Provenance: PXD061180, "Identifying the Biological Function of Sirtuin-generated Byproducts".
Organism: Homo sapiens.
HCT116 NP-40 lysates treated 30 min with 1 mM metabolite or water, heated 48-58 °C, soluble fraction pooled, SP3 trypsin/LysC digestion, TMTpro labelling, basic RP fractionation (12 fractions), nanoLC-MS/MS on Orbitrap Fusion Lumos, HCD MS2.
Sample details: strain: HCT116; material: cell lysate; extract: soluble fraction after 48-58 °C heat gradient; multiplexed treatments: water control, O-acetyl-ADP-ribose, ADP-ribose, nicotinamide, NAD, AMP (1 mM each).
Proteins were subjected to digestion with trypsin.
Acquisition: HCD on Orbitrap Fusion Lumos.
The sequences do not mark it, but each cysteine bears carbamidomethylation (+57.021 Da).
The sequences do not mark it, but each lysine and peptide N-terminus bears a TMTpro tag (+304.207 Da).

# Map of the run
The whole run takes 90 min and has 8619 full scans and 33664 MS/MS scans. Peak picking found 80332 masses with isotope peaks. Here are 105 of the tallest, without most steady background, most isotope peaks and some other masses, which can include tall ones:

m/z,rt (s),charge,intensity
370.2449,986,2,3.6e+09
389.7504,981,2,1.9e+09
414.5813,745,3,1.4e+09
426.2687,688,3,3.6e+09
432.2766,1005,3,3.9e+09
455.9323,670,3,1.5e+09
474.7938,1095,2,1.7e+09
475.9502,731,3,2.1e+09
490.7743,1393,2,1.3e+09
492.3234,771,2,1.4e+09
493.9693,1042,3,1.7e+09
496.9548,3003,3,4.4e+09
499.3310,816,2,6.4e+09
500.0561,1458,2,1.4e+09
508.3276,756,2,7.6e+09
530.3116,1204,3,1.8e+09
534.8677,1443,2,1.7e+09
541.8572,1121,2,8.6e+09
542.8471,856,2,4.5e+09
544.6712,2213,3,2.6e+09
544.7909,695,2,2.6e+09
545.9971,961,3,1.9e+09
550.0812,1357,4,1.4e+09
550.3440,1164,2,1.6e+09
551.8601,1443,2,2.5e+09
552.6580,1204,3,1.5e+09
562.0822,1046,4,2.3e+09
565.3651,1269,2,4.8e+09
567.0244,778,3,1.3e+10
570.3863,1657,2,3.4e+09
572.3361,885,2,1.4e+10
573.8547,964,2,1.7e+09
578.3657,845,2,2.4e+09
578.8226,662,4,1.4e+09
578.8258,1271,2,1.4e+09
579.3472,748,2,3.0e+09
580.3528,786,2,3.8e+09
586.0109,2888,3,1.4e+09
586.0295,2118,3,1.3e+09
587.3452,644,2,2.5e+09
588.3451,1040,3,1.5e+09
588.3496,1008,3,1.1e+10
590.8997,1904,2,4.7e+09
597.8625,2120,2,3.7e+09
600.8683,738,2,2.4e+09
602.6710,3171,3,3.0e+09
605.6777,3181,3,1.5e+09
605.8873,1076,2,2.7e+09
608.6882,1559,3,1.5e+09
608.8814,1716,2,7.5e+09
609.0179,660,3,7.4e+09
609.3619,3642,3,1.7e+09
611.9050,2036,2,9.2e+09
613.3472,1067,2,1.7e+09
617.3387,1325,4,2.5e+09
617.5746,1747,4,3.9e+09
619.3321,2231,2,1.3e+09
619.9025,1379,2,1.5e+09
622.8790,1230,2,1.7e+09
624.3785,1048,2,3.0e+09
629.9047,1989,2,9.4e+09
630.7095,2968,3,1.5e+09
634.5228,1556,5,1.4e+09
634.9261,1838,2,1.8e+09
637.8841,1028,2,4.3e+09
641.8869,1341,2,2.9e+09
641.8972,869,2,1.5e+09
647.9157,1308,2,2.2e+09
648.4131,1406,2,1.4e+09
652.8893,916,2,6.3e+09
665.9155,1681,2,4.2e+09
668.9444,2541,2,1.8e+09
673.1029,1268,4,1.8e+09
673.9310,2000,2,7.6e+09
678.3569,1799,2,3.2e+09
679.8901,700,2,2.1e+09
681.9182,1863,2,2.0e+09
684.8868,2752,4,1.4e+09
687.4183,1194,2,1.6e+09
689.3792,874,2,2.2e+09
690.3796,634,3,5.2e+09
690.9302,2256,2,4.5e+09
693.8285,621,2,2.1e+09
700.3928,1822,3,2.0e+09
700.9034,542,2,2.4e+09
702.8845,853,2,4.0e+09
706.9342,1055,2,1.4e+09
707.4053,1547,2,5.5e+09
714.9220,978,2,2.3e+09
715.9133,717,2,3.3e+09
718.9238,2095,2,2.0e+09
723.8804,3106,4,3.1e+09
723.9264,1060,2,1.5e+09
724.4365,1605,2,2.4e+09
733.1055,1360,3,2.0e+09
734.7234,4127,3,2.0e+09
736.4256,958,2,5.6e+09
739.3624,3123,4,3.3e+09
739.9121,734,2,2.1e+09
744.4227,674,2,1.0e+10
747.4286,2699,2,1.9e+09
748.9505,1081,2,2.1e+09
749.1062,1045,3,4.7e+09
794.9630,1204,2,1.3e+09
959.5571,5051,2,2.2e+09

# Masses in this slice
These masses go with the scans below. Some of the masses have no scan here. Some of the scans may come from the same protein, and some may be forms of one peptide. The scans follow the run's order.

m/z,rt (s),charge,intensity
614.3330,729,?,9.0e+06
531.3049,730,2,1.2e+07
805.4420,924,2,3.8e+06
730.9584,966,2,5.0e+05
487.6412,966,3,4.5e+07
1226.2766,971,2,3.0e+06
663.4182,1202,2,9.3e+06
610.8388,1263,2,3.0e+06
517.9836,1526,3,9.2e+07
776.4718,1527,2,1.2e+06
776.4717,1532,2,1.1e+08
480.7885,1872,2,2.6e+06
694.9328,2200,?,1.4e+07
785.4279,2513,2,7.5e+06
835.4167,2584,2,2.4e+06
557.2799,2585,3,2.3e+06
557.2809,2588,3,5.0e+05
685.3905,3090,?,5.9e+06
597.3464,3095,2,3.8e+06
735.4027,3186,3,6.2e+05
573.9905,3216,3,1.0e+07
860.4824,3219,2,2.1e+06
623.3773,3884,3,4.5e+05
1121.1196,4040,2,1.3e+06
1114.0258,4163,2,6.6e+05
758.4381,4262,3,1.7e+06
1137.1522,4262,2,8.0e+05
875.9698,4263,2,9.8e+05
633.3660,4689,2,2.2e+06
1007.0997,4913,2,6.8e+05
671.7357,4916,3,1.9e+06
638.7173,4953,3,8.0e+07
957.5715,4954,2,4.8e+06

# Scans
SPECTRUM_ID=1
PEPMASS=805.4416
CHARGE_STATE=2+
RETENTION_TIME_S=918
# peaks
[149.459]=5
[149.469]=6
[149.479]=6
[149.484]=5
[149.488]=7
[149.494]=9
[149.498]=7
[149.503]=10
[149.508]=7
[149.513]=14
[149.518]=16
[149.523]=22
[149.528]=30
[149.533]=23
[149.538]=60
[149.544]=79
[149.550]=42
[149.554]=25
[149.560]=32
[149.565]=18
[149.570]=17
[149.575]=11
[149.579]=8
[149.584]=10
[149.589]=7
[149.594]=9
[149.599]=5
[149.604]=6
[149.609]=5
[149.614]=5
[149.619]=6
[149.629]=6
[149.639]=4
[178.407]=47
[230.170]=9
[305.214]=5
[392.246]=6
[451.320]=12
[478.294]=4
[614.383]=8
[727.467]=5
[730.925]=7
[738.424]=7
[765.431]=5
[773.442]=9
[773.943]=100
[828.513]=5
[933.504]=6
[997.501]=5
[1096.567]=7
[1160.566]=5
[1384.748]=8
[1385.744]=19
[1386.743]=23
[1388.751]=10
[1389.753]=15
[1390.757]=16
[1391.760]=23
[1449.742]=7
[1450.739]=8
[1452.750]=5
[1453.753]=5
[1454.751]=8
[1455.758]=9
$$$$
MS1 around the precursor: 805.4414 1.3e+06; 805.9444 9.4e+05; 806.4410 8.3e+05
Ion assignments: 451.32 = y(1), 773.44 = p-CH4SO++, 614.38 = y(2), 392.25 = b(1), 727.47 = y(3), 305.21 = whole tag, 828.51 = y(4), 478.29 = a(2)
Candidate sequences:
* SNM(ox)ETLYK [0.80]

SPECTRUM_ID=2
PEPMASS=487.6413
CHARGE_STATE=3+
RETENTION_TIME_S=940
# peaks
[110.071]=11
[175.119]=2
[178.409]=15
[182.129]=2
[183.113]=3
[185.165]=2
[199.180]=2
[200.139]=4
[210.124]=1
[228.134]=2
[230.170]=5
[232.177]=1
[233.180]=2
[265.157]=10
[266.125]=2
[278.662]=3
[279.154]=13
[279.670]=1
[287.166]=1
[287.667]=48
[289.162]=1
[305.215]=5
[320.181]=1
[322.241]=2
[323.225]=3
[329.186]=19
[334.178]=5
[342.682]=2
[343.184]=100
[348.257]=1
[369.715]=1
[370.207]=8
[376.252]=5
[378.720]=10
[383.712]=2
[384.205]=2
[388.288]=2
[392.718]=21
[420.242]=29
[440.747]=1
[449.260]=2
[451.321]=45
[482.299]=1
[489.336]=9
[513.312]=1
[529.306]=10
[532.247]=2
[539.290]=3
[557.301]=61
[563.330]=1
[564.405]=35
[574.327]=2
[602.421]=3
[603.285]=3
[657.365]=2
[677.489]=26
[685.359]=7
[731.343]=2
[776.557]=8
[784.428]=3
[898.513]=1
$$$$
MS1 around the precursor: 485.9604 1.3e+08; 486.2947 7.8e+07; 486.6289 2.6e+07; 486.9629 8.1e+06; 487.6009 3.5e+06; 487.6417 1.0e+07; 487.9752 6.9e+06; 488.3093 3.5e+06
Ion assignments: 343.18 = b(3)++, 557.30 = b(2), 451.32 = y(1), 564.41 = y(2), 420.24 = b(1), 677.49 = y(3), 392.72 = b(4)++, 279.15 = b(2)++, 110.07 = imm. H, 529.31 = a(2), 776.56 = y(4), 685.36 = b(3), 334.18 = b(3)-H2O++, 305.22 = whole tag, 200.14 = int(QV-CO), 784.43 = b(4), 539.29 = b(2)-H2O, 384.21 = b(4)-NH3++, 228.13 = int(QV), 266.13 = int(HQ), 383.71 = b(4)-H2O++, 657.37 = a(3), 449.26 = b(5)++, 440.75 = b(5)-NH3++
Candidate sequences:
* DHQVLIK [0.99]

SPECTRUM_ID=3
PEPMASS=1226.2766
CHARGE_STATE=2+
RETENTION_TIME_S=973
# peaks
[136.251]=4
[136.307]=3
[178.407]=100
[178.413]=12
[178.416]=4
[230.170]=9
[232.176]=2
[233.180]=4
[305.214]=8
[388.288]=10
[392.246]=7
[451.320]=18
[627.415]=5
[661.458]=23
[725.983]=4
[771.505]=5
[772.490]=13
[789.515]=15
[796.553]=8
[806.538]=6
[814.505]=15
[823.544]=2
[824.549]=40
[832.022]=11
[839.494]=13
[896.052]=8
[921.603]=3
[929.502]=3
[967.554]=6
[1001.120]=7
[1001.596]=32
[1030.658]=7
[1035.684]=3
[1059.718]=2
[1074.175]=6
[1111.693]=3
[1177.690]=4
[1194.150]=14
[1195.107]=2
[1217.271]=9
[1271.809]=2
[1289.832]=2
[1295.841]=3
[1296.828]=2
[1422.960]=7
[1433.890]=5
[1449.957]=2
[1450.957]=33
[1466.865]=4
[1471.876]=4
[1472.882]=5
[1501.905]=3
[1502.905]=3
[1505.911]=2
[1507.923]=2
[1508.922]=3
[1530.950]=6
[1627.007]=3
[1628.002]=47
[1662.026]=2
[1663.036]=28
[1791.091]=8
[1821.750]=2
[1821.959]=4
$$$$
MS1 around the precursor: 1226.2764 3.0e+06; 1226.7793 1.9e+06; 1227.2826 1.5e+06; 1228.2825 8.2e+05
Ion assignments: 1628.00 = y(9), 824.55 = b(2), 1450.96 = b(5), 1001.60 = y(6), 1663.04 = b(7), 661.46 = y(3), 451.32 = y(1), 789.52 = y(4), 814.51 = y(9)++, 772.49 = y(4)-NH3, 839.49 = int(PPKPD), 832.02 = b(7)++, 1217.27 = p-H2O++, 896.05 = b(8)++, 796.55 = a(2), 305.21 = whole tag, 1791.09 = b(8), 1001.12 = b(10)++, 1030.66 = y(10)++, 1422.96 = a(5), 392.25 = b(1), 806.54 = b(2)-H2O, 1530.95 = y(8), 967.55 = int(PPKPDQ), 771.51 = y(4)-H2O, 1433.89 = y(7), 627.42 = int(KPP), 725.98 = b(5)++, 921.60 = b(3), 1059.72 = int(KPPK)
Candidate sequences:
* SKPPKPDQPLK [0.99]

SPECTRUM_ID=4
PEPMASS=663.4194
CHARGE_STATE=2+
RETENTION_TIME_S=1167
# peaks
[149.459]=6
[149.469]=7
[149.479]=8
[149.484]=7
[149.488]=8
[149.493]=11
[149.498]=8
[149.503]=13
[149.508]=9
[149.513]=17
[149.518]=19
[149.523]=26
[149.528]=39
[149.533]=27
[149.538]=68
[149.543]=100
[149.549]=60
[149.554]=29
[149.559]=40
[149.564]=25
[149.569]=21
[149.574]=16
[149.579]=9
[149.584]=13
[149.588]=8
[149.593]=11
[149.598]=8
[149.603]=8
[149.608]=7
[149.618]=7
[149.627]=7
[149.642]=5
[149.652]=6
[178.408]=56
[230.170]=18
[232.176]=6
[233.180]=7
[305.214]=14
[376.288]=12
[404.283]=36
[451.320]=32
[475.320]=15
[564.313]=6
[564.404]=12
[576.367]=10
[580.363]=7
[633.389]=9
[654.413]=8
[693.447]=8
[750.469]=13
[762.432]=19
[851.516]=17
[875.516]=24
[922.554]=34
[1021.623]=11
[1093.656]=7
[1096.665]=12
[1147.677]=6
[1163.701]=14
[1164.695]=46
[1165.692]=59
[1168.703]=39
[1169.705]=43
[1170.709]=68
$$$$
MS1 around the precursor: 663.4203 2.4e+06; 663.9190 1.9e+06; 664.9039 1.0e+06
Ion assignments: 404.28 = b(1), 922.55 = y(6), 451.32 = y(1), 875.52 = b(6), 762.43 = b(5), 851.52 = y(5), 475.32 = b(2), 305.21 = whole tag, 750.47 = y(4), 376.29 = a(1), 564.40 = y(2), 576.37 = b(3), 633.39 = b(4), 654.41 = p-H2O++, 693.45 = y(3)
Candidate sequences:
* VATGELK [0.99]

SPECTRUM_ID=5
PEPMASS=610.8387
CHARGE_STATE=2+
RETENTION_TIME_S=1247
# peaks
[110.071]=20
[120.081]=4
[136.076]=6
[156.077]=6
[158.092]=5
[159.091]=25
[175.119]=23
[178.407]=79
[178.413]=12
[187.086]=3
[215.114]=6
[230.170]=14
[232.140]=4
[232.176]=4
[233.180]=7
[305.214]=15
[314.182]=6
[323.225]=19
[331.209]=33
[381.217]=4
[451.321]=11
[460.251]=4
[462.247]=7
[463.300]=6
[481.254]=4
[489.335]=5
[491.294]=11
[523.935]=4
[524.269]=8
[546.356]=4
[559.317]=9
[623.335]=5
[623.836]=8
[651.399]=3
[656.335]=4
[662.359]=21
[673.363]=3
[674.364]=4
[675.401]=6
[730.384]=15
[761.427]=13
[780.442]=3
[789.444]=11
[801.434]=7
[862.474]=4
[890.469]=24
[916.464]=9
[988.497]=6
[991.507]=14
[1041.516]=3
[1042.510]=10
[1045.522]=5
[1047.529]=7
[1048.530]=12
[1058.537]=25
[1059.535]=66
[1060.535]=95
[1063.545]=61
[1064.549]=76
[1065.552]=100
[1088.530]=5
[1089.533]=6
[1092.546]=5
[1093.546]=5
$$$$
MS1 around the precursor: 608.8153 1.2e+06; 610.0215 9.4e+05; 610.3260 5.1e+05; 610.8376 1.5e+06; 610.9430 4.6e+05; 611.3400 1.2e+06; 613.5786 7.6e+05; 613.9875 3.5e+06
Ion assignments: 331.21 = y(3), 159.09 = imm. W, 890.47 = b(5), 175.12 = y(1), 662.36 = b(3), 730.38 = y(7), 305.21 = whole tag, 761.43 = b(4), 491.29 = b(1), 559.32 = y(5), 215.11 = y(2)-NH3, 314.18 = y(3)-NH3, 463.30 = a(1), 158.09 = y(1)-NH3, 232.14 = y(2), 460.25 = y(4), 862.47 = a(5), 656.34 = y(6)-NH3, 673.36 = y(6)
Candidate sequences:
* WGNVEVGR [0.99]

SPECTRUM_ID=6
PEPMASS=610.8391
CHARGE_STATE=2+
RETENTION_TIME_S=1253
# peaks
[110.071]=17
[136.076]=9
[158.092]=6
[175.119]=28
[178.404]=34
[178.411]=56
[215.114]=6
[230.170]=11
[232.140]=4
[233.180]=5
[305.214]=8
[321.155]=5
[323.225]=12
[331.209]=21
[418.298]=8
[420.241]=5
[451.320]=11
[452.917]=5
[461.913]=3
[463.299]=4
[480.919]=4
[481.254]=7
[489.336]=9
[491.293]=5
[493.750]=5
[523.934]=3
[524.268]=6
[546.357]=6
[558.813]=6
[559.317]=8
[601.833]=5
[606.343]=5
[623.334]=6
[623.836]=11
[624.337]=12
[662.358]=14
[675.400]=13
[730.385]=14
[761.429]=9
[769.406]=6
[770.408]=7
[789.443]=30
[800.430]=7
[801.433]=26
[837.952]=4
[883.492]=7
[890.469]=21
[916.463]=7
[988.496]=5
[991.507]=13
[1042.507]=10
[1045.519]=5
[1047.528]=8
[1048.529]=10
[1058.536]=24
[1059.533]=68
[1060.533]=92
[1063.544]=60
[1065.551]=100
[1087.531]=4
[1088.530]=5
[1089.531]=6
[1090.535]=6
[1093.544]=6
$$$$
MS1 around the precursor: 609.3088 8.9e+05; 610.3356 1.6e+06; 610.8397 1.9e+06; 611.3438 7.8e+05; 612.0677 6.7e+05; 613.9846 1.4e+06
The same precursor as scan 5 and at about the same time. Recurring here: scan 5's b(3), b(4), b(5), y(1), y(2), y(3), y(5) and y(7).
Ion assignments: 175.12 = y(1), 331.21 = y(3), 890.47 = b(5), 730.39 = y(7), 662.36 = b(3), 761.43 = b(4), 305.21 = whole tag, 559.32 = y(5), 215.11 = y(2)-NH3, 158.09 = y(1)-NH3, 491.29 = b(1), 601.83 = p-H2O++, 232.14 = y(2), 463.30 = a(1)
Candidate sequences:
* WGNVEVGR [0.99]

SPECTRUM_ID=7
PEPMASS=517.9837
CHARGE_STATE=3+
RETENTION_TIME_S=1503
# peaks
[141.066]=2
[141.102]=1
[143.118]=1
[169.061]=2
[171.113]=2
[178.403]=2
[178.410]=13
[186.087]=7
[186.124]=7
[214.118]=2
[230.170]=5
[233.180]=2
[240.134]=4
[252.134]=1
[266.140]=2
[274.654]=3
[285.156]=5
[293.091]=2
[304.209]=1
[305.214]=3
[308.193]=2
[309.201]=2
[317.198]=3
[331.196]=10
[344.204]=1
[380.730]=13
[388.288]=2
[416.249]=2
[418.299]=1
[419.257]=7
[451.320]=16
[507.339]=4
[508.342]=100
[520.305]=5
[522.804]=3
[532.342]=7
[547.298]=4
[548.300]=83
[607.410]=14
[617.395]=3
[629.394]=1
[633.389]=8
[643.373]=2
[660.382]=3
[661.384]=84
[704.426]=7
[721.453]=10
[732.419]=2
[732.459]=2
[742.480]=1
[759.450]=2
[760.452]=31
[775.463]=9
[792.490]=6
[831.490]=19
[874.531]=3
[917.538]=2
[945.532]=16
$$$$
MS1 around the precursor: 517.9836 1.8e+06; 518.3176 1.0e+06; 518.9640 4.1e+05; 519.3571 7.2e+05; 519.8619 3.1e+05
Ion assignments: 508.34 = y(2), 661.38 = b(3), 548.30 = b(2), 760.45 = b(4), 831.49 = b(5), 945.53 = b(6), 451.32 = y(1), 607.41 = y(3), 721.45 = y(4), 775.46 = y(5)-NH3, 633.39 = a(3), 419.26 = b(1), 186.12 = int(NV-CO), 186.09 = int(AN), 704.43 = y(4)-NH3, 792.49 = y(5), 285.16 = int(VAN), 520.31 = a(2), 305.21 = whole tag, 874.53 = y(6)-NH3, 171.11 = int(VA), 732.46 = a(4), 214.12 = int(NV), 917.54 = a(6), 643.37 = b(3)-H2O, 304.21 = y(3)++, 143.12 = int(VA-CO)
Candidate sequences:
* NEIVANVGK [0.99]

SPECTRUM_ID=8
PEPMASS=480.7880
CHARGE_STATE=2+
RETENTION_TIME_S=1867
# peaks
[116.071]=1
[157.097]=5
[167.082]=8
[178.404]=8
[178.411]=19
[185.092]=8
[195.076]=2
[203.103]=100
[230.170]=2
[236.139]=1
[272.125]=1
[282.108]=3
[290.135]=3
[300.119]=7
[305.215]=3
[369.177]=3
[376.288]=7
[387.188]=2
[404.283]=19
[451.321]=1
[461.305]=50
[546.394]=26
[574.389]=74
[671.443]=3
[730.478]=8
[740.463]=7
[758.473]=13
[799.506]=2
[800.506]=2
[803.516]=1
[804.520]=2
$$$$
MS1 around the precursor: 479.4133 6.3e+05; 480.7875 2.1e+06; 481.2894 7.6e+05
Ion assignments: 203.10 = y(2), 574.39 = b(3), 461.31 = b(2), 546.39 = a(3), 404.28 = b(1), 758.47 = b(5), 730.48 = a(5), 185.09 = y(2)-H2O, 740.46 = b(5)-H2O, 376.29 = a(1), 290.14 = y(3), 305.22 = whole tag, 369.18 = y(4)-H2O, 671.44 = b(4), 387.19 = y(4), 272.13 = y(3)-H2O
Candidate sequences:
* VGIPSPS [0.65]
* VGLPSPS [0.35]
The I/L forms fit the peaks equally well.

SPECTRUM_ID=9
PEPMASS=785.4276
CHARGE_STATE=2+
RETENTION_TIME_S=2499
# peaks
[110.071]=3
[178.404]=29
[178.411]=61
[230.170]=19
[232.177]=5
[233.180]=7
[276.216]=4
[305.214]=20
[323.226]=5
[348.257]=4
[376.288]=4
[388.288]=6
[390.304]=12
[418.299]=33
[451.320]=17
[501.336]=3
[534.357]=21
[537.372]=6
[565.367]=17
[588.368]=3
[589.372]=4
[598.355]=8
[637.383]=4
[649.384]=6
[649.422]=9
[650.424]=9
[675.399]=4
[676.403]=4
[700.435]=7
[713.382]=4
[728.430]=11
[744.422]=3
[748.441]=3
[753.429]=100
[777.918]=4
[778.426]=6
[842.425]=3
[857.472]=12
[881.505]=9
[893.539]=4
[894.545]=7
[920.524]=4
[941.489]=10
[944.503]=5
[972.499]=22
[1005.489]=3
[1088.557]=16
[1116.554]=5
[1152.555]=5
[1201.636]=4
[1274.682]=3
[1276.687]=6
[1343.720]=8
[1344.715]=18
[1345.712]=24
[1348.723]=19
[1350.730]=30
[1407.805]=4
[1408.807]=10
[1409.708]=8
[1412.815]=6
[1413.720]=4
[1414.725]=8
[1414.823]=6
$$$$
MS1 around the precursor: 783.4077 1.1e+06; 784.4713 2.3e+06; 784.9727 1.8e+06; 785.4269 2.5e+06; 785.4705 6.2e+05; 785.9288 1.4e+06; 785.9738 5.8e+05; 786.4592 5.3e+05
Ion assignments: 753.43 = p-CH4SO++, 418.30 = b(1), 972.50 = b(5), 534.36 = y(2)-CH4SO, 305.21 = whole tag, 451.32 = y(1), 565.37 = b(2), 1088.56 = y(6)-CH4SO, 857.47 = b(4), 390.30 = a(1), 728.43 = b(3), 941.49 = y(5)-CH4SO, 598.36 = y(2), 700.44 = a(3), 649.38 = y(3)-CH4SO, 778.43 = y(4)-CH4SO, 537.37 = a(2), 1152.56 = y(6), 944.50 = a(5), 713.38 = y(3), 1005.49 = y(5), 842.43 = y(4)
Candidate sequences:
* LFYEDM(ox)K [0.99]

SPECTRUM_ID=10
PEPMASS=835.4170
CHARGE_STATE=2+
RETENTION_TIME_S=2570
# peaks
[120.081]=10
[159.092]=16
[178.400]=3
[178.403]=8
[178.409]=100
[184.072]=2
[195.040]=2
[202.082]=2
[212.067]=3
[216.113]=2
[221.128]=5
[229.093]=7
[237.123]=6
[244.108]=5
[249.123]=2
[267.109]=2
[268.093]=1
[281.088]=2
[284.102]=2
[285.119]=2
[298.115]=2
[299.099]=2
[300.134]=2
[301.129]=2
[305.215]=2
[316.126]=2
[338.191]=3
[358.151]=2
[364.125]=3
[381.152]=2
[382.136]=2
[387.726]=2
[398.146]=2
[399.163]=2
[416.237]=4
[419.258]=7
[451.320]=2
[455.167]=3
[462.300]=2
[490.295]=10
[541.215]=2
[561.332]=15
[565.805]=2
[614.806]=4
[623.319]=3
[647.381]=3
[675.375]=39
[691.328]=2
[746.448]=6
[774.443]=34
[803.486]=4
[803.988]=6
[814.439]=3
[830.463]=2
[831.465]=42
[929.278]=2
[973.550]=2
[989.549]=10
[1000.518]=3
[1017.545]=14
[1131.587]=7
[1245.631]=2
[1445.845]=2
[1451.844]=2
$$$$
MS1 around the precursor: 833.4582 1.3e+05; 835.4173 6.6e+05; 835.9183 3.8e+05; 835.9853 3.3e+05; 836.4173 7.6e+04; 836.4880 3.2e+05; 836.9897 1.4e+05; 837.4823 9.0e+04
Ion assignments: 831.47 = b(6), 675.38 = b(4), 774.44 = b(5), 159.09 = imm. W, 561.33 = b(3), 1017.55 = b(7), 490.30 = b(2), 989.55 = a(7), 120.08 = imm. F, 229.09 = int(NN), 1131.59 = b(8), 419.26 = b(1), 746.45 = a(5), 237.12 = y(2), 221.13 = int(TF-CO), 244.11 = int(GW), 814.44 = b(6)-NH3, 647.38 = a(4), 1000.52 = b(7)-NH3, 249.12 = int(TF), 1245.63 = b(9), 298.12 = int(NNS-H2O), 301.13 = int(WN), 202.08 = int(NS), 184.07 = int(NS-H2O), 216.11 = int(GW-CO), 462.30 = a(2), 316.13 = int(NNS), 305.22 = whole tag, 358.15 = int(GWN)
Candidate sequences:
* NAANVGWNNSTFA [0.99]

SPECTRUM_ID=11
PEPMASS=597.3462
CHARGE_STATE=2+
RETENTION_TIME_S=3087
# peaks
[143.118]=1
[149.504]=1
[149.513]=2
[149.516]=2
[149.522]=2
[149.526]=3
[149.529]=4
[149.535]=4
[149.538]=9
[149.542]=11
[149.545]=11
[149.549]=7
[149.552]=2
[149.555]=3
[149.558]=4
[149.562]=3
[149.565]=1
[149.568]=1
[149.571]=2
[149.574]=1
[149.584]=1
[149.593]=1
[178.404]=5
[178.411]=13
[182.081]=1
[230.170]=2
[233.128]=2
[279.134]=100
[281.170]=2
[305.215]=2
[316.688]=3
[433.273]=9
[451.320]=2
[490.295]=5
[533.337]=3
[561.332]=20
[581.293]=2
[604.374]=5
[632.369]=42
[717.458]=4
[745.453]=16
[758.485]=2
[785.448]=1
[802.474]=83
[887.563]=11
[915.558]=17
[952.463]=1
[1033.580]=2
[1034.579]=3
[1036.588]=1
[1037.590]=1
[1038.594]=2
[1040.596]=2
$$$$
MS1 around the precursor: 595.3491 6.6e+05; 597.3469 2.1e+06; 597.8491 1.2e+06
Ion assignments: 279.13 = y(2), 802.47 = b(6), 632.37 = b(4), 561.33 = b(3), 915.56 = b(7), 745.45 = b(5), 887.56 = a(7), 433.27 = b(1), 604.37 = a(4), 490.30 = b(2), 717.46 = a(5), 533.34 = a(3), 305.22 = whole tag, 182.08 = y(1), 785.45 = b(6)-NH3
Candidate sequences:
* QGAAIGIPY [0.99]

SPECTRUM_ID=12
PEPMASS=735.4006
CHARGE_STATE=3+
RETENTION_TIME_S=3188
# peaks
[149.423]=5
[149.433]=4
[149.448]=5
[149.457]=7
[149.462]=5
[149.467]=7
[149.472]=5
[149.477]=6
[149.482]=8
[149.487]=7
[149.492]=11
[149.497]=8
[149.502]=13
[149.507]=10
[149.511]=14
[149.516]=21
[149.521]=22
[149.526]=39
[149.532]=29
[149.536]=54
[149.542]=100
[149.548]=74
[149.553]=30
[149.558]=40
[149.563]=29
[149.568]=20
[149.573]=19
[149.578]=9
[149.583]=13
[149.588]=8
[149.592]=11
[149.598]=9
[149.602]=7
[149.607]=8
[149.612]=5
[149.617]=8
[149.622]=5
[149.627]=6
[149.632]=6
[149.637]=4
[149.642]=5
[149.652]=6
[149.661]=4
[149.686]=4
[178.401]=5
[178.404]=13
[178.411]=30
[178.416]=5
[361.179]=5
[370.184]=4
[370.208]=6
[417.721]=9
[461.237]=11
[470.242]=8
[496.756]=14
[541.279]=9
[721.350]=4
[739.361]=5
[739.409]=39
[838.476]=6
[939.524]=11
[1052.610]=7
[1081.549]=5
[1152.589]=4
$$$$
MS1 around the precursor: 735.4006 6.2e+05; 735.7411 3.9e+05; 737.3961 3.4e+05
Ion assignments: 739.41 = y(7), 939.52 = y(9), 1052.61 = y(10), 838.48 = y(8), 370.21 = y(7)++, 739.36 = b(4), 1081.55 = b(8), 721.35 = b(4)-H2O, 1152.59 = b(9)
Candidate sequences:
* EM(ox)ASLSAAAITVPPSVPSR [0.90]

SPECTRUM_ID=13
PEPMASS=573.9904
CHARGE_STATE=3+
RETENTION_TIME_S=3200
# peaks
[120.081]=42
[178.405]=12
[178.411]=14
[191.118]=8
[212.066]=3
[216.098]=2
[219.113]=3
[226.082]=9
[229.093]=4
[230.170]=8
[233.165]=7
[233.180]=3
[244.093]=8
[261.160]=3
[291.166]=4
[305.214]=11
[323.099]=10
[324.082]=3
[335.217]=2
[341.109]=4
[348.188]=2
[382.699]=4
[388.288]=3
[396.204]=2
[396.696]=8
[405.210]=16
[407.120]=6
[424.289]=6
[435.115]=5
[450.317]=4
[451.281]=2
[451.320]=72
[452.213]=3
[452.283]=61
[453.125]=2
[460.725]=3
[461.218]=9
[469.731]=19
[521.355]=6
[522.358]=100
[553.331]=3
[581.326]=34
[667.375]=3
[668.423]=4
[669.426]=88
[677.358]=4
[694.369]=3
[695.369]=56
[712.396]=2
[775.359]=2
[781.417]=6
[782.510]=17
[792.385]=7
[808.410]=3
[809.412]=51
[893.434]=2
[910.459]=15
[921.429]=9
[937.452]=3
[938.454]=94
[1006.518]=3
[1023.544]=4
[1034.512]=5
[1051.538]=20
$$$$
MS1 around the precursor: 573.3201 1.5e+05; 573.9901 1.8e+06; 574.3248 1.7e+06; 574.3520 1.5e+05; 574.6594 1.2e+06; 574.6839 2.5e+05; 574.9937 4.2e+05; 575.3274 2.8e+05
Ion assignments: 522.36 = y(2), 938.45 = b(5), 669.43 = y(3), 451.32 = y(1), 452.28 = b(1), 695.37 = b(3), 809.41 = b(4), 120.08 = imm. F, 581.33 = b(2), 1051.54 = b(6), 782.51 = y(4), 910.46 = a(5), 305.21 = whole tag, 226.08 = int(EN-H2O), 921.43 = b(5)-NH3, 191.12 = int(FA-CO), 244.09 = int(EN), 233.17 = int(LF-CO), 792.39 = b(4)-NH3, 424.29 = a(1), 781.42 = a(4), 1034.51 = b(6)-NH3, 229.09 = int(NN), 677.36 = b(3)-H2O, 1023.54 = a(6), 219.11 = int(FA), 553.33 = a(2), 667.38 = a(3), 261.16 = int(LF), 335.22 = y(3)++, 216.10 = int(EN-CO)
Candidate sequences:
* FENNELFAK [0.99]

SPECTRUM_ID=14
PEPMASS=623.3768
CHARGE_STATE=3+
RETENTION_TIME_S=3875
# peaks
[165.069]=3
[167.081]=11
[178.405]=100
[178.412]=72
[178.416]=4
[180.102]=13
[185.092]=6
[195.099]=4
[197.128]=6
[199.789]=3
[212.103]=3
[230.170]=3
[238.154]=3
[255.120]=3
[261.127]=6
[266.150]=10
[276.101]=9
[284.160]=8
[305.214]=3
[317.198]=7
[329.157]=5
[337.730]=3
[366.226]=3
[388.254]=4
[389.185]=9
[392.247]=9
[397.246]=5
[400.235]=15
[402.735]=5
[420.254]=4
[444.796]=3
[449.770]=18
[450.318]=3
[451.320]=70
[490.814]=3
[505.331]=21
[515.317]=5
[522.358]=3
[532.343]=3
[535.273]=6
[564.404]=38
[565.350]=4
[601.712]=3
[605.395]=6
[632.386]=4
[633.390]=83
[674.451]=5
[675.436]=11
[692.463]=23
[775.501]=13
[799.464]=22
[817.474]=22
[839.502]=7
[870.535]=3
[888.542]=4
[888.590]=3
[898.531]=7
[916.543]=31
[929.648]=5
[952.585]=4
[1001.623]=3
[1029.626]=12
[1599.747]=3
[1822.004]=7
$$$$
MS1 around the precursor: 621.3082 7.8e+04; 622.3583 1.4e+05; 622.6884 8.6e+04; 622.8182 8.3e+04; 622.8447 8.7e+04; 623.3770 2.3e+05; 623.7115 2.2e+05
Ion assignments: 633.39 = b(3), 451.32 = y(1), 564.40 = y(2), 916.54 = b(6), 692.46 = y(3), 817.47 = b(5), 799.46 = b(5)-H2O, 505.33 = b(2), 775.50 = y(4)-CH4SO, 1029.63 = b(7), 675.44 = y(3)-NH3, 167.08 = int(PS-H2O), 266.15 = int(PSV-H2O), 389.19 = int(LM(ox)Q), 392.25 = b(1), 276.10 = int(M(ox)Q), 284.16 = int(PSV), 898.53 = b(6)-H2O, 839.50 = y(4), 605.40 = a(3), 261.13 = int(LM(ox)), 185.09 = int(PS), 397.25 = int(PSVL), 674.45 = y(3)-H2O, 952.59 = y(5), 388.25 = y(4)-CH4SO++, 420.25 = y(4)++, 888.54 = a(6), 888.59 = y(5)-CH4SO, 305.21 = whole tag
Candidate sequences:
* SLQPSVLM(ox)QLK [0.99]

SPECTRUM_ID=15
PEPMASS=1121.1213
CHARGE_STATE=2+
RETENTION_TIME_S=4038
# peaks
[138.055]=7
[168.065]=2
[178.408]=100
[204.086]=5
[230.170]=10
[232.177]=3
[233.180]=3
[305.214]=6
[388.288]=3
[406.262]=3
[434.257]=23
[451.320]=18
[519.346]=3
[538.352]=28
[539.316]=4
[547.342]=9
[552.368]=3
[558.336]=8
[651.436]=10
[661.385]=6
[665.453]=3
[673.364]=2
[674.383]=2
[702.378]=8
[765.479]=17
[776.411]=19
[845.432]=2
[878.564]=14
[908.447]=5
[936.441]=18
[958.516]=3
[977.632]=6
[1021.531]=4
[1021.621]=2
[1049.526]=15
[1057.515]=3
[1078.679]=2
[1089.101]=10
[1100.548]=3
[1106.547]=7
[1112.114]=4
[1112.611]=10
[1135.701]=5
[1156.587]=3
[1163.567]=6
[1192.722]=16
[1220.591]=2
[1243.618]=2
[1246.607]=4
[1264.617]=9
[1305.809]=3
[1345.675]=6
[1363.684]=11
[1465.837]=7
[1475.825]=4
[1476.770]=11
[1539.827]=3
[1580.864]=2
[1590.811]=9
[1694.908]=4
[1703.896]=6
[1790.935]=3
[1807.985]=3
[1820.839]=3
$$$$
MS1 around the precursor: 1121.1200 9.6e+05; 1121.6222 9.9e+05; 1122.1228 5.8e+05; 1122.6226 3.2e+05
Ion assignments: 538.35 = y(2), 434.26 = b(1), 776.41 = b(4), 451.32 = y(1), 936.44 = b(5), 765.48 = y(4), 1192.72 = y(9), 1049.53 = b(6), 878.56 = y(5), 1363.68 = b(10), 1476.77 = b(11), 651.44 = y(3), 1112.61 = p-NH3++, 1264.62 = b(9), 1590.81 = b(12), 547.34 = b(2), 1465.84 = y(11), 1106.55 = b(7), 305.21 = whole tag, 1703.90 = b(13), 661.39 = b(3), 1345.68 = b(10)-H2O, 1163.57 = b(8), 977.63 = y(6), 1135.70 = y(8), 908.45 = a(5), 1112.11 = p-H2O++, 1246.61 = b(9)-H2O, 1694.91 = y(13), 1021.53 = a(6), 1807.99 = y(14), 1790.94 = b(14), 1305.81 = y(10), 406.26 = a(1), 519.35 = a(2), 1078.68 = y(7), 1580.86 = y(12)
Candidate sequences:
* EINDCIGGTVLNISK [0.99]
Looks chimeric with: SFYPEEVSSM(ox)VLTK [z=2] - 539.32 = b(2), 552.37 = y(2), 665.45 = y(3), 702.38 = b(3), 1057.52 = b(6), 1156.59 = b(7), 1243.62 = b(8), 1539.83 = y(11)

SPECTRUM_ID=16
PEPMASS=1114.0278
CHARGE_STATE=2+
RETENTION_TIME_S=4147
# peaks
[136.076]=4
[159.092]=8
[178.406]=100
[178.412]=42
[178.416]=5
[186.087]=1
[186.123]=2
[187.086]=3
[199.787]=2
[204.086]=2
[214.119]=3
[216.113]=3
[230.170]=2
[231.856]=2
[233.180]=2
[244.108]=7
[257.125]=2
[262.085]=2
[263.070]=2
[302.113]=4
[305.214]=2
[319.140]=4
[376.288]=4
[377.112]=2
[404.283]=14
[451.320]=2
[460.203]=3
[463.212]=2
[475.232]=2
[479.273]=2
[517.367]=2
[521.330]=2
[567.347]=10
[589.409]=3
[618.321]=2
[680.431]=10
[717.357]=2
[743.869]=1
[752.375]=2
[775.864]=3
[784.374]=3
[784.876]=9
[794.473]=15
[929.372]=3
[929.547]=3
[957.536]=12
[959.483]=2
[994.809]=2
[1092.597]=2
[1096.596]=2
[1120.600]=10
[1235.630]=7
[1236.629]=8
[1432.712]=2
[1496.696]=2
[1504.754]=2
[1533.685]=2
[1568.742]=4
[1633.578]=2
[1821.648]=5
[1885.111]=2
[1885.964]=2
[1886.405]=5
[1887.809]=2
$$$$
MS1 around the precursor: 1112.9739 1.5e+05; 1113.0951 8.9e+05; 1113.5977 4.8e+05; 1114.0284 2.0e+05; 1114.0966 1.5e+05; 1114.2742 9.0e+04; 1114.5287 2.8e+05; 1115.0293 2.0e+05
Ion assignments: 794.47 = b(4), 404.28 = b(1), 957.54 = b(5), 567.35 = b(2), 680.43 = b(3), 1120.60 = b(6), 1236.63 = b(7) 13C, 159.09 = imm. W, 1235.63 = b(7), 376.29 = a(1), 302.11 = y(2)-NH3, 319.14 = y(2), 136.08 = imm. Y, 929.55 = a(5), 377.11 = int(DM(ox)N), 1432.71 = b(9)-CH4SO, 1496.70 = b(9), 305.21 = whole tag, 257.13 = int(NAA), 475.23 = y(4)
Candidate sequences:
* VYINYYDM(ox)NAANVGWN [0.99]

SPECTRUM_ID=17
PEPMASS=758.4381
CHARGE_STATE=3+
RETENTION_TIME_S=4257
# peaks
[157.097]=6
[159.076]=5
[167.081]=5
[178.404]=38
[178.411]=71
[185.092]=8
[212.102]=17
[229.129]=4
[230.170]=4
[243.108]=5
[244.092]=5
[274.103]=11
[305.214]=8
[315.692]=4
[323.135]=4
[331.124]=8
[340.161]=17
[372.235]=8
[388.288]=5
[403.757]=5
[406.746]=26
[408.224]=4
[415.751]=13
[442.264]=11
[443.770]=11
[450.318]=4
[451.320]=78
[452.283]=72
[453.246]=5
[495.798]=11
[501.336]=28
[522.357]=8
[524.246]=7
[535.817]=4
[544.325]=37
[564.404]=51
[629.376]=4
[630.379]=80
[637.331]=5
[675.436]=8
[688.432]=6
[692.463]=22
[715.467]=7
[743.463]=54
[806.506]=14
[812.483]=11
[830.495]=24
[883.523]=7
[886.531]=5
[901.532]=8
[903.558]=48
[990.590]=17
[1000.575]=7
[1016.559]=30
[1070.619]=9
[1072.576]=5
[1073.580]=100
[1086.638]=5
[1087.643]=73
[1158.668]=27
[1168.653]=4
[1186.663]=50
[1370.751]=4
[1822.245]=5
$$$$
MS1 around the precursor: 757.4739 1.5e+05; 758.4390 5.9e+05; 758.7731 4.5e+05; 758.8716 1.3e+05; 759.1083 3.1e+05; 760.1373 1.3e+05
Ion assignments: 1073.58 = b(8), 630.38 = b(3), 451.32 = y(1), 1087.64 = y(7), 452.28 = y(5)++, 743.46 = b(4), 564.40 = y(2), 1186.66 = b(9), 903.56 = y(5), 544.33 = y(7)++, 1016.56 = b(7), 501.34 = b(2), 1158.67 = a(9), 830.50 = b(5), 692.46 = y(3), 990.59 = y(6), 340.16 = int(PNQ), 212.10 = int(PN), 806.51 = y(4), 443.77 = y(5)-NH3++, 812.48 = b(5)-H2O, 495.80 = y(6)++, 274.10 = int(SAD), 1070.62 = y(7)-NH3, 675.44 = y(3)-NH3, 185.09 = int(PS), 305.21 = whole tag, 331.12 = int(SADG), 901.53 = b(6), 524.25 = int(PSPNQ), 883.52 = b(6)-H2O, 715.47 = a(4), 157.10 = int(PS-CO), 167.08 = int(PS-H2O), 886.53 = y(5)-NH3, 453.25 = int(PNQL), 159.08 = int(SA), 244.09 = int(ADG), 637.33 = int(PSPNQL), 403.76 = y(4)++, 243.11 = int(NQ), 629.38 = y(9)++, 1168.65 = b(9)-H2O, 535.82 = y(7)-NH3++, 1370.75 = b(11)
Candidate sequences:
* PVEISADGLPSPNQLK [0.99]

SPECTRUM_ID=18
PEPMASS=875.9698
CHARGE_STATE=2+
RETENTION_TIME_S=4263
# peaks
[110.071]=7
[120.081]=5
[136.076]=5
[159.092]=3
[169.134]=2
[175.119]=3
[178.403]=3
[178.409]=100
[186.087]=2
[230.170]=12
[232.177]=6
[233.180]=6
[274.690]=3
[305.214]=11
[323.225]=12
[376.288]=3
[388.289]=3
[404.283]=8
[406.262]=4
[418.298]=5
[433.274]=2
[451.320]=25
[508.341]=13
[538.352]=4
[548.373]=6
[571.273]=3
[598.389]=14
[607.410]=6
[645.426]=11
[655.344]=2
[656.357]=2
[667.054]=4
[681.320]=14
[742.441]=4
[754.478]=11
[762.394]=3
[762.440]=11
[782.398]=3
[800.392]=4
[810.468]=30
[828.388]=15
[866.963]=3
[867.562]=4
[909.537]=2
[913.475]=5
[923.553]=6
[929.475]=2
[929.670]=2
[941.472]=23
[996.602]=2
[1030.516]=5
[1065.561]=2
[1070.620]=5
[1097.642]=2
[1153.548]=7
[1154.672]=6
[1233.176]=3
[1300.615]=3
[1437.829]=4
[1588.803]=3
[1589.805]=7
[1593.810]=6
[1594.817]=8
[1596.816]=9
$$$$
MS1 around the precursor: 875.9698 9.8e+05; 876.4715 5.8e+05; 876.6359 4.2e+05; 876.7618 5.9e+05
Ion assignments: 810.47 = y(4), 451.32 = y(1), 941.47 = b(5), 828.39 = b(4), 598.39 = y(2), 681.32 = b(3), 305.21 = whole tag, 1153.55 = b(7), 923.55 = y(5), 120.08 = imm. F, 913.48 = a(5), 1070.62 = y(6), 406.26 = b(1), 800.39 = a(4), 1300.62 = b(8), 866.96 = p-H2O++
Candidate sequences:
* TCDFLPDFK [0.99]

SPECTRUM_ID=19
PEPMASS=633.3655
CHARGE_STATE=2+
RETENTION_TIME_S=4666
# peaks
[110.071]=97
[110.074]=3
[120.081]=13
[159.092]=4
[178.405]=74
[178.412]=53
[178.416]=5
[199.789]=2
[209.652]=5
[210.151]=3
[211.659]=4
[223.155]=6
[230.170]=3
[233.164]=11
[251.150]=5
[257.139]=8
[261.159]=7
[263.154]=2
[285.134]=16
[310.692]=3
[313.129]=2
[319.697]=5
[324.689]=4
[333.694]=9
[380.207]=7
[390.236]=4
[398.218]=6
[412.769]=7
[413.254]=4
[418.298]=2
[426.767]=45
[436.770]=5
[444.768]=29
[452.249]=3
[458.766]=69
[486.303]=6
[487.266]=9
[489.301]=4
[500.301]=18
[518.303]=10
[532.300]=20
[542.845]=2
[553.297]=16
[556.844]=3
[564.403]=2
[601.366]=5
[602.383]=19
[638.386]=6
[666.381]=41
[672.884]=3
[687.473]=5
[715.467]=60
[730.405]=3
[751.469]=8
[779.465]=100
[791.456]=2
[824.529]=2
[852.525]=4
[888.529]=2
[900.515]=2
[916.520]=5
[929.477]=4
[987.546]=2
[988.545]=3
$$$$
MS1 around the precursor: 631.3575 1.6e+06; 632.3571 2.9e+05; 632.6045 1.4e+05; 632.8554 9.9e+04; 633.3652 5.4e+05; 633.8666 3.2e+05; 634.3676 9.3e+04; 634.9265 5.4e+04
Ion assignments: 779.47 = b(4), 110.07 = imm. H, 458.77 = b(5)++, 715.47 = b(4)-CH4SO, 666.38 = b(3), 532.30 = b(6)++, 602.38 = b(3)-CH4SO, 553.30 = b(2), 285.13 = int(HF), 120.08 = imm. F, 233.16 = int(FL-CO), 487.27 = y(4), 751.47 = a(4), 257.14 = int(HF-CO), 261.16 = int(FL), 398.22 = int(LHF), 638.39 = a(3), 223.16 = int(LH-CO), 916.52 = b(5), 601.37 = p-CH4SO++, 251.15 = int(LH), 489.30 = b(2)-CH4SO, 852.53 = b(5)-CH4SO, 452.25 = b(1), 888.53 = a(5)
Candidate sequences:
* M(ox)TLLHFLA [0.80]
* M(ox)TLLHFIA [0.15]
The I/L forms fit the peaks equally well.

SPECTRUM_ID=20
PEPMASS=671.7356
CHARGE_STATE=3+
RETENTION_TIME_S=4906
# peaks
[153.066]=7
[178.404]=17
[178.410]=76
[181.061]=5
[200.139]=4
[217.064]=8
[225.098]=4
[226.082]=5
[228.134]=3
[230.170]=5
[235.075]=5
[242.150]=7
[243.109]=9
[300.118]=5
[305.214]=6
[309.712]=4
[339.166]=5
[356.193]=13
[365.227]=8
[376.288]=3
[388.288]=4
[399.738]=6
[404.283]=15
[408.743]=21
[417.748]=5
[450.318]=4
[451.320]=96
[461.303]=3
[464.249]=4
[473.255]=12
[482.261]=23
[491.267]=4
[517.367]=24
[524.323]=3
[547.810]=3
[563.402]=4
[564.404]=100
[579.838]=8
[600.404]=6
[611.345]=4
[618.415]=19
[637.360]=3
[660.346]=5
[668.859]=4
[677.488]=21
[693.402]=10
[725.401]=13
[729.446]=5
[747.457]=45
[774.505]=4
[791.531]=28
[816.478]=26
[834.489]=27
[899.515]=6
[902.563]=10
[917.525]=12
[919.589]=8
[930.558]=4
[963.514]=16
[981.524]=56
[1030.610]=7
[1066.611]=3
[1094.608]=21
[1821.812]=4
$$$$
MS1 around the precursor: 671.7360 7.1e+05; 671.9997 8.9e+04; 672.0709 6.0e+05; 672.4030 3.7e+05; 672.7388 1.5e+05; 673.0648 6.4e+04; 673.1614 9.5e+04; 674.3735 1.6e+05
Ion assignments: 564.40 = y(2), 451.32 = y(1), 981.52 = b(6), 747.46 = b(4), 791.53 = y(4), 834.49 = b(5), 816.48 = b(5)-H2O, 517.37 = b(2), 1094.61 = b(7), 677.49 = y(3), 618.42 = b(3), 963.51 = b(6)-H2O, 404.28 = b(1), 356.19 = int(IQN), 917.53 = b(6)-CH4SO, 902.56 = y(5)-NH3, 243.11 = int(QN), 919.59 = y(5), 217.06 = int(SM(ox)-H2O), 242.15 = int(IQ), 1030.61 = b(7)-CH4SO, 600.40 = b(3)-H2O, 305.21 = whole tag, 235.08 = int(SM(ox)), 729.45 = b(4)-H2O, 774.51 = y(4)-NH3, 200.14 = int(NL-CO), 376.29 = a(1), 1066.61 = a(7), 228.13 = int(NL)
Candidate sequences:
* VLTESM(ox)IQNLIK [0.99]

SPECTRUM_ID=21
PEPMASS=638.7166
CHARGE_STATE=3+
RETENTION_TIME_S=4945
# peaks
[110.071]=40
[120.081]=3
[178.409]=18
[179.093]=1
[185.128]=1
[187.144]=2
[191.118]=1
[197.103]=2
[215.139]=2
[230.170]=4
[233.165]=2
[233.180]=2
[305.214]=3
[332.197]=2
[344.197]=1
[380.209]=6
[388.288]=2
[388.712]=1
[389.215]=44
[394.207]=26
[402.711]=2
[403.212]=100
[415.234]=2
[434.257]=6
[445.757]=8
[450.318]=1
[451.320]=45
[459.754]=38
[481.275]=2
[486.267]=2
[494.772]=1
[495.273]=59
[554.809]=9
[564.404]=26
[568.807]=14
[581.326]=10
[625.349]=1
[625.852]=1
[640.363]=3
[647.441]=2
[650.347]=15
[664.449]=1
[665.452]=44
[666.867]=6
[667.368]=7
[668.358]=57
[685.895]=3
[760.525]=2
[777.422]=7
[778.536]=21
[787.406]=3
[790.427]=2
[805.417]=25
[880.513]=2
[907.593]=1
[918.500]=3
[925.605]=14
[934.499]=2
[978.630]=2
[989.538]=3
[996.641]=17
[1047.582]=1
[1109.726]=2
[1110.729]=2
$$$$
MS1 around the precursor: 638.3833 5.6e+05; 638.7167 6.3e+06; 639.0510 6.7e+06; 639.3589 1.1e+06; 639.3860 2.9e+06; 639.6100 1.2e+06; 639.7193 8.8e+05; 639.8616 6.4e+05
Ion assignments: 403.21 = b(4)++, 495.27 = b(6)++, 668.36 = b(3), 451.32 = y(1), 665.45 = y(3), 110.07 = imm. H, 459.75 = b(5)++, 394.21 = b(4)-H2O++, 564.40 = y(2), 805.42 = b(4), 778.54 = y(4), 996.64 = y(6), 650.35 = b(3)-H2O, 925.61 = y(5), 568.81 = b(7)++, 581.33 = b(2), 667.37 = b(9)-H2O++ 13C, 777.42 = a(4), 434.26 = b(1), 666.87 = b(9)-H2O++, 787.41 = b(4)-H2O, 305.21 = whole tag, 918.50 = b(5), 120.08 = imm. F, 640.36 = a(3), 989.54 = b(6), 332.20 = int(IAF), 486.27 = b(6)-H2O++, 760.53 = y(4)-H2O, 647.44 = y(3)-H2O, 978.63 = y(6)-H2O, 187.14 = int(LT-CO), 1110.73 = y(7) 13C, 215.14 = int(LT), 1109.73 = y(7), 625.85 = b(8)++ 13C, 907.59 = y(5)-H2O, 625.35 = b(8)++, 185.13 = int(IA)
Candidate sequences:
* EFSHIAFLTIK [0.99]

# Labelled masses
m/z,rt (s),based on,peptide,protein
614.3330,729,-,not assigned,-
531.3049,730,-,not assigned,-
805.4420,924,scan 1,SNM(ox)ETLYK (uncertain),"DIAPH1, if the peptide is right"
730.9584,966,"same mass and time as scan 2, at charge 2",DHQVLIK,CRYZ
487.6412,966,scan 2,DHQVLIK,CRYZ
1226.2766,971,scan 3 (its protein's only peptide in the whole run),SKPPKPDQPLK,EIF4B (rests on one peptide)
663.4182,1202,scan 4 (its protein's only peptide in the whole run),VATGELK,HDAC4 (rests on one peptide)
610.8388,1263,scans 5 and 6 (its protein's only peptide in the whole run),WGNVEVGR,FDXR (rests on one peptide)
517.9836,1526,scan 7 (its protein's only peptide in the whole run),NEIVANVGK,LRRFIP1 (rests on one peptide)
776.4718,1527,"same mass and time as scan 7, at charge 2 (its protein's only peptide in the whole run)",NEIVANVGK,LRRFIP1 (rests on one peptide)
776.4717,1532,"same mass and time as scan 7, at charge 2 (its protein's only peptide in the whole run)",NEIVANVGK,LRRFIP1 (rests on one peptide)
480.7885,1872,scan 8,VGIPSPS (I or L uncertain),DIAPH1 (or a close relative)
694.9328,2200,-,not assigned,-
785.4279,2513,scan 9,LFYEDM(ox)K,SULT1A1 (or a close relative)
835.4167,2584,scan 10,NAANVGWNNSTFA,MIF
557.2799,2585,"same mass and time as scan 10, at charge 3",NAANVGWNNSTFA,MIF
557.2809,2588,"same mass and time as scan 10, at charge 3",NAANVGWNNSTFA,MIF
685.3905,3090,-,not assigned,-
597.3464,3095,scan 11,QGAAIGIPY,CRYZ
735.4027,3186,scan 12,EM(ox)ASLSAAAITVPPSVPSR,DIAPH1
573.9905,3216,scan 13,FENNELFAK,DIAPH1
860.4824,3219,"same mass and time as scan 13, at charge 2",FENNELFAK,DIAPH1
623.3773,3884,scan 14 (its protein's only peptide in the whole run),SLQPSVLM(ox)QLK,COMMD5 (rests on one peptide)
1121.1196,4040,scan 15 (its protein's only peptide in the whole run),EINDCIGGTVLNISK,RSL1D1 (rests on one peptide)
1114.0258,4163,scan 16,VYINYYDM(ox)NAANVGWN,MIF
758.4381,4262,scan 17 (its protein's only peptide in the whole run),PVEISADGLPSPNQLK,PLCG1 (rests on one peptide)
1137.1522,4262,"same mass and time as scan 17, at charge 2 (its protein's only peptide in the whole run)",PVEISADGLPSPNQLK,PLCG1 (rests on one peptide)
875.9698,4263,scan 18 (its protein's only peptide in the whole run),TCDFLPDFK,SERPINB8 (rests on one peptide)
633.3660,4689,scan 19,M(ox)TLLHFLA (I or L uncertain),DIAPH1 (or a close relative)
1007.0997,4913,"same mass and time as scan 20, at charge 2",VLTESM(ox)IQNLIK,DIAPH1
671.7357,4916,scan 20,VLTESM(ox)IQNLIK,DIAPH1
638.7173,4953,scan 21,EFSHIAFLTIK,CTSA
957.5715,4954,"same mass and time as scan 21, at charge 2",EFSHIAFLTIK,CTSA

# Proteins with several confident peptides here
- Scans 2 and 11: 2 peptides of Quinone oxidoreductase (CRYZ, Q08257). These scans cover residues 35-41 and 125-133 of its 329 residues.
- Scans 8, 12, 13, 19 and 20: 5 peptides of Protein diaphanous homolog 1 (DIAPH1, O60610). These scans cover residues 561-579, 661-667, 806-814, 885-896 and 1017-1024 of its 1272 residues. 2 of the peptides could also come from a close relative. Scan 1 may belong here too.
- Scans 10 and 16: 2 peptides of Macrophage migration inhibitory factor (MIF, P14174). These scans cover residues 95-115 of its 115 residues.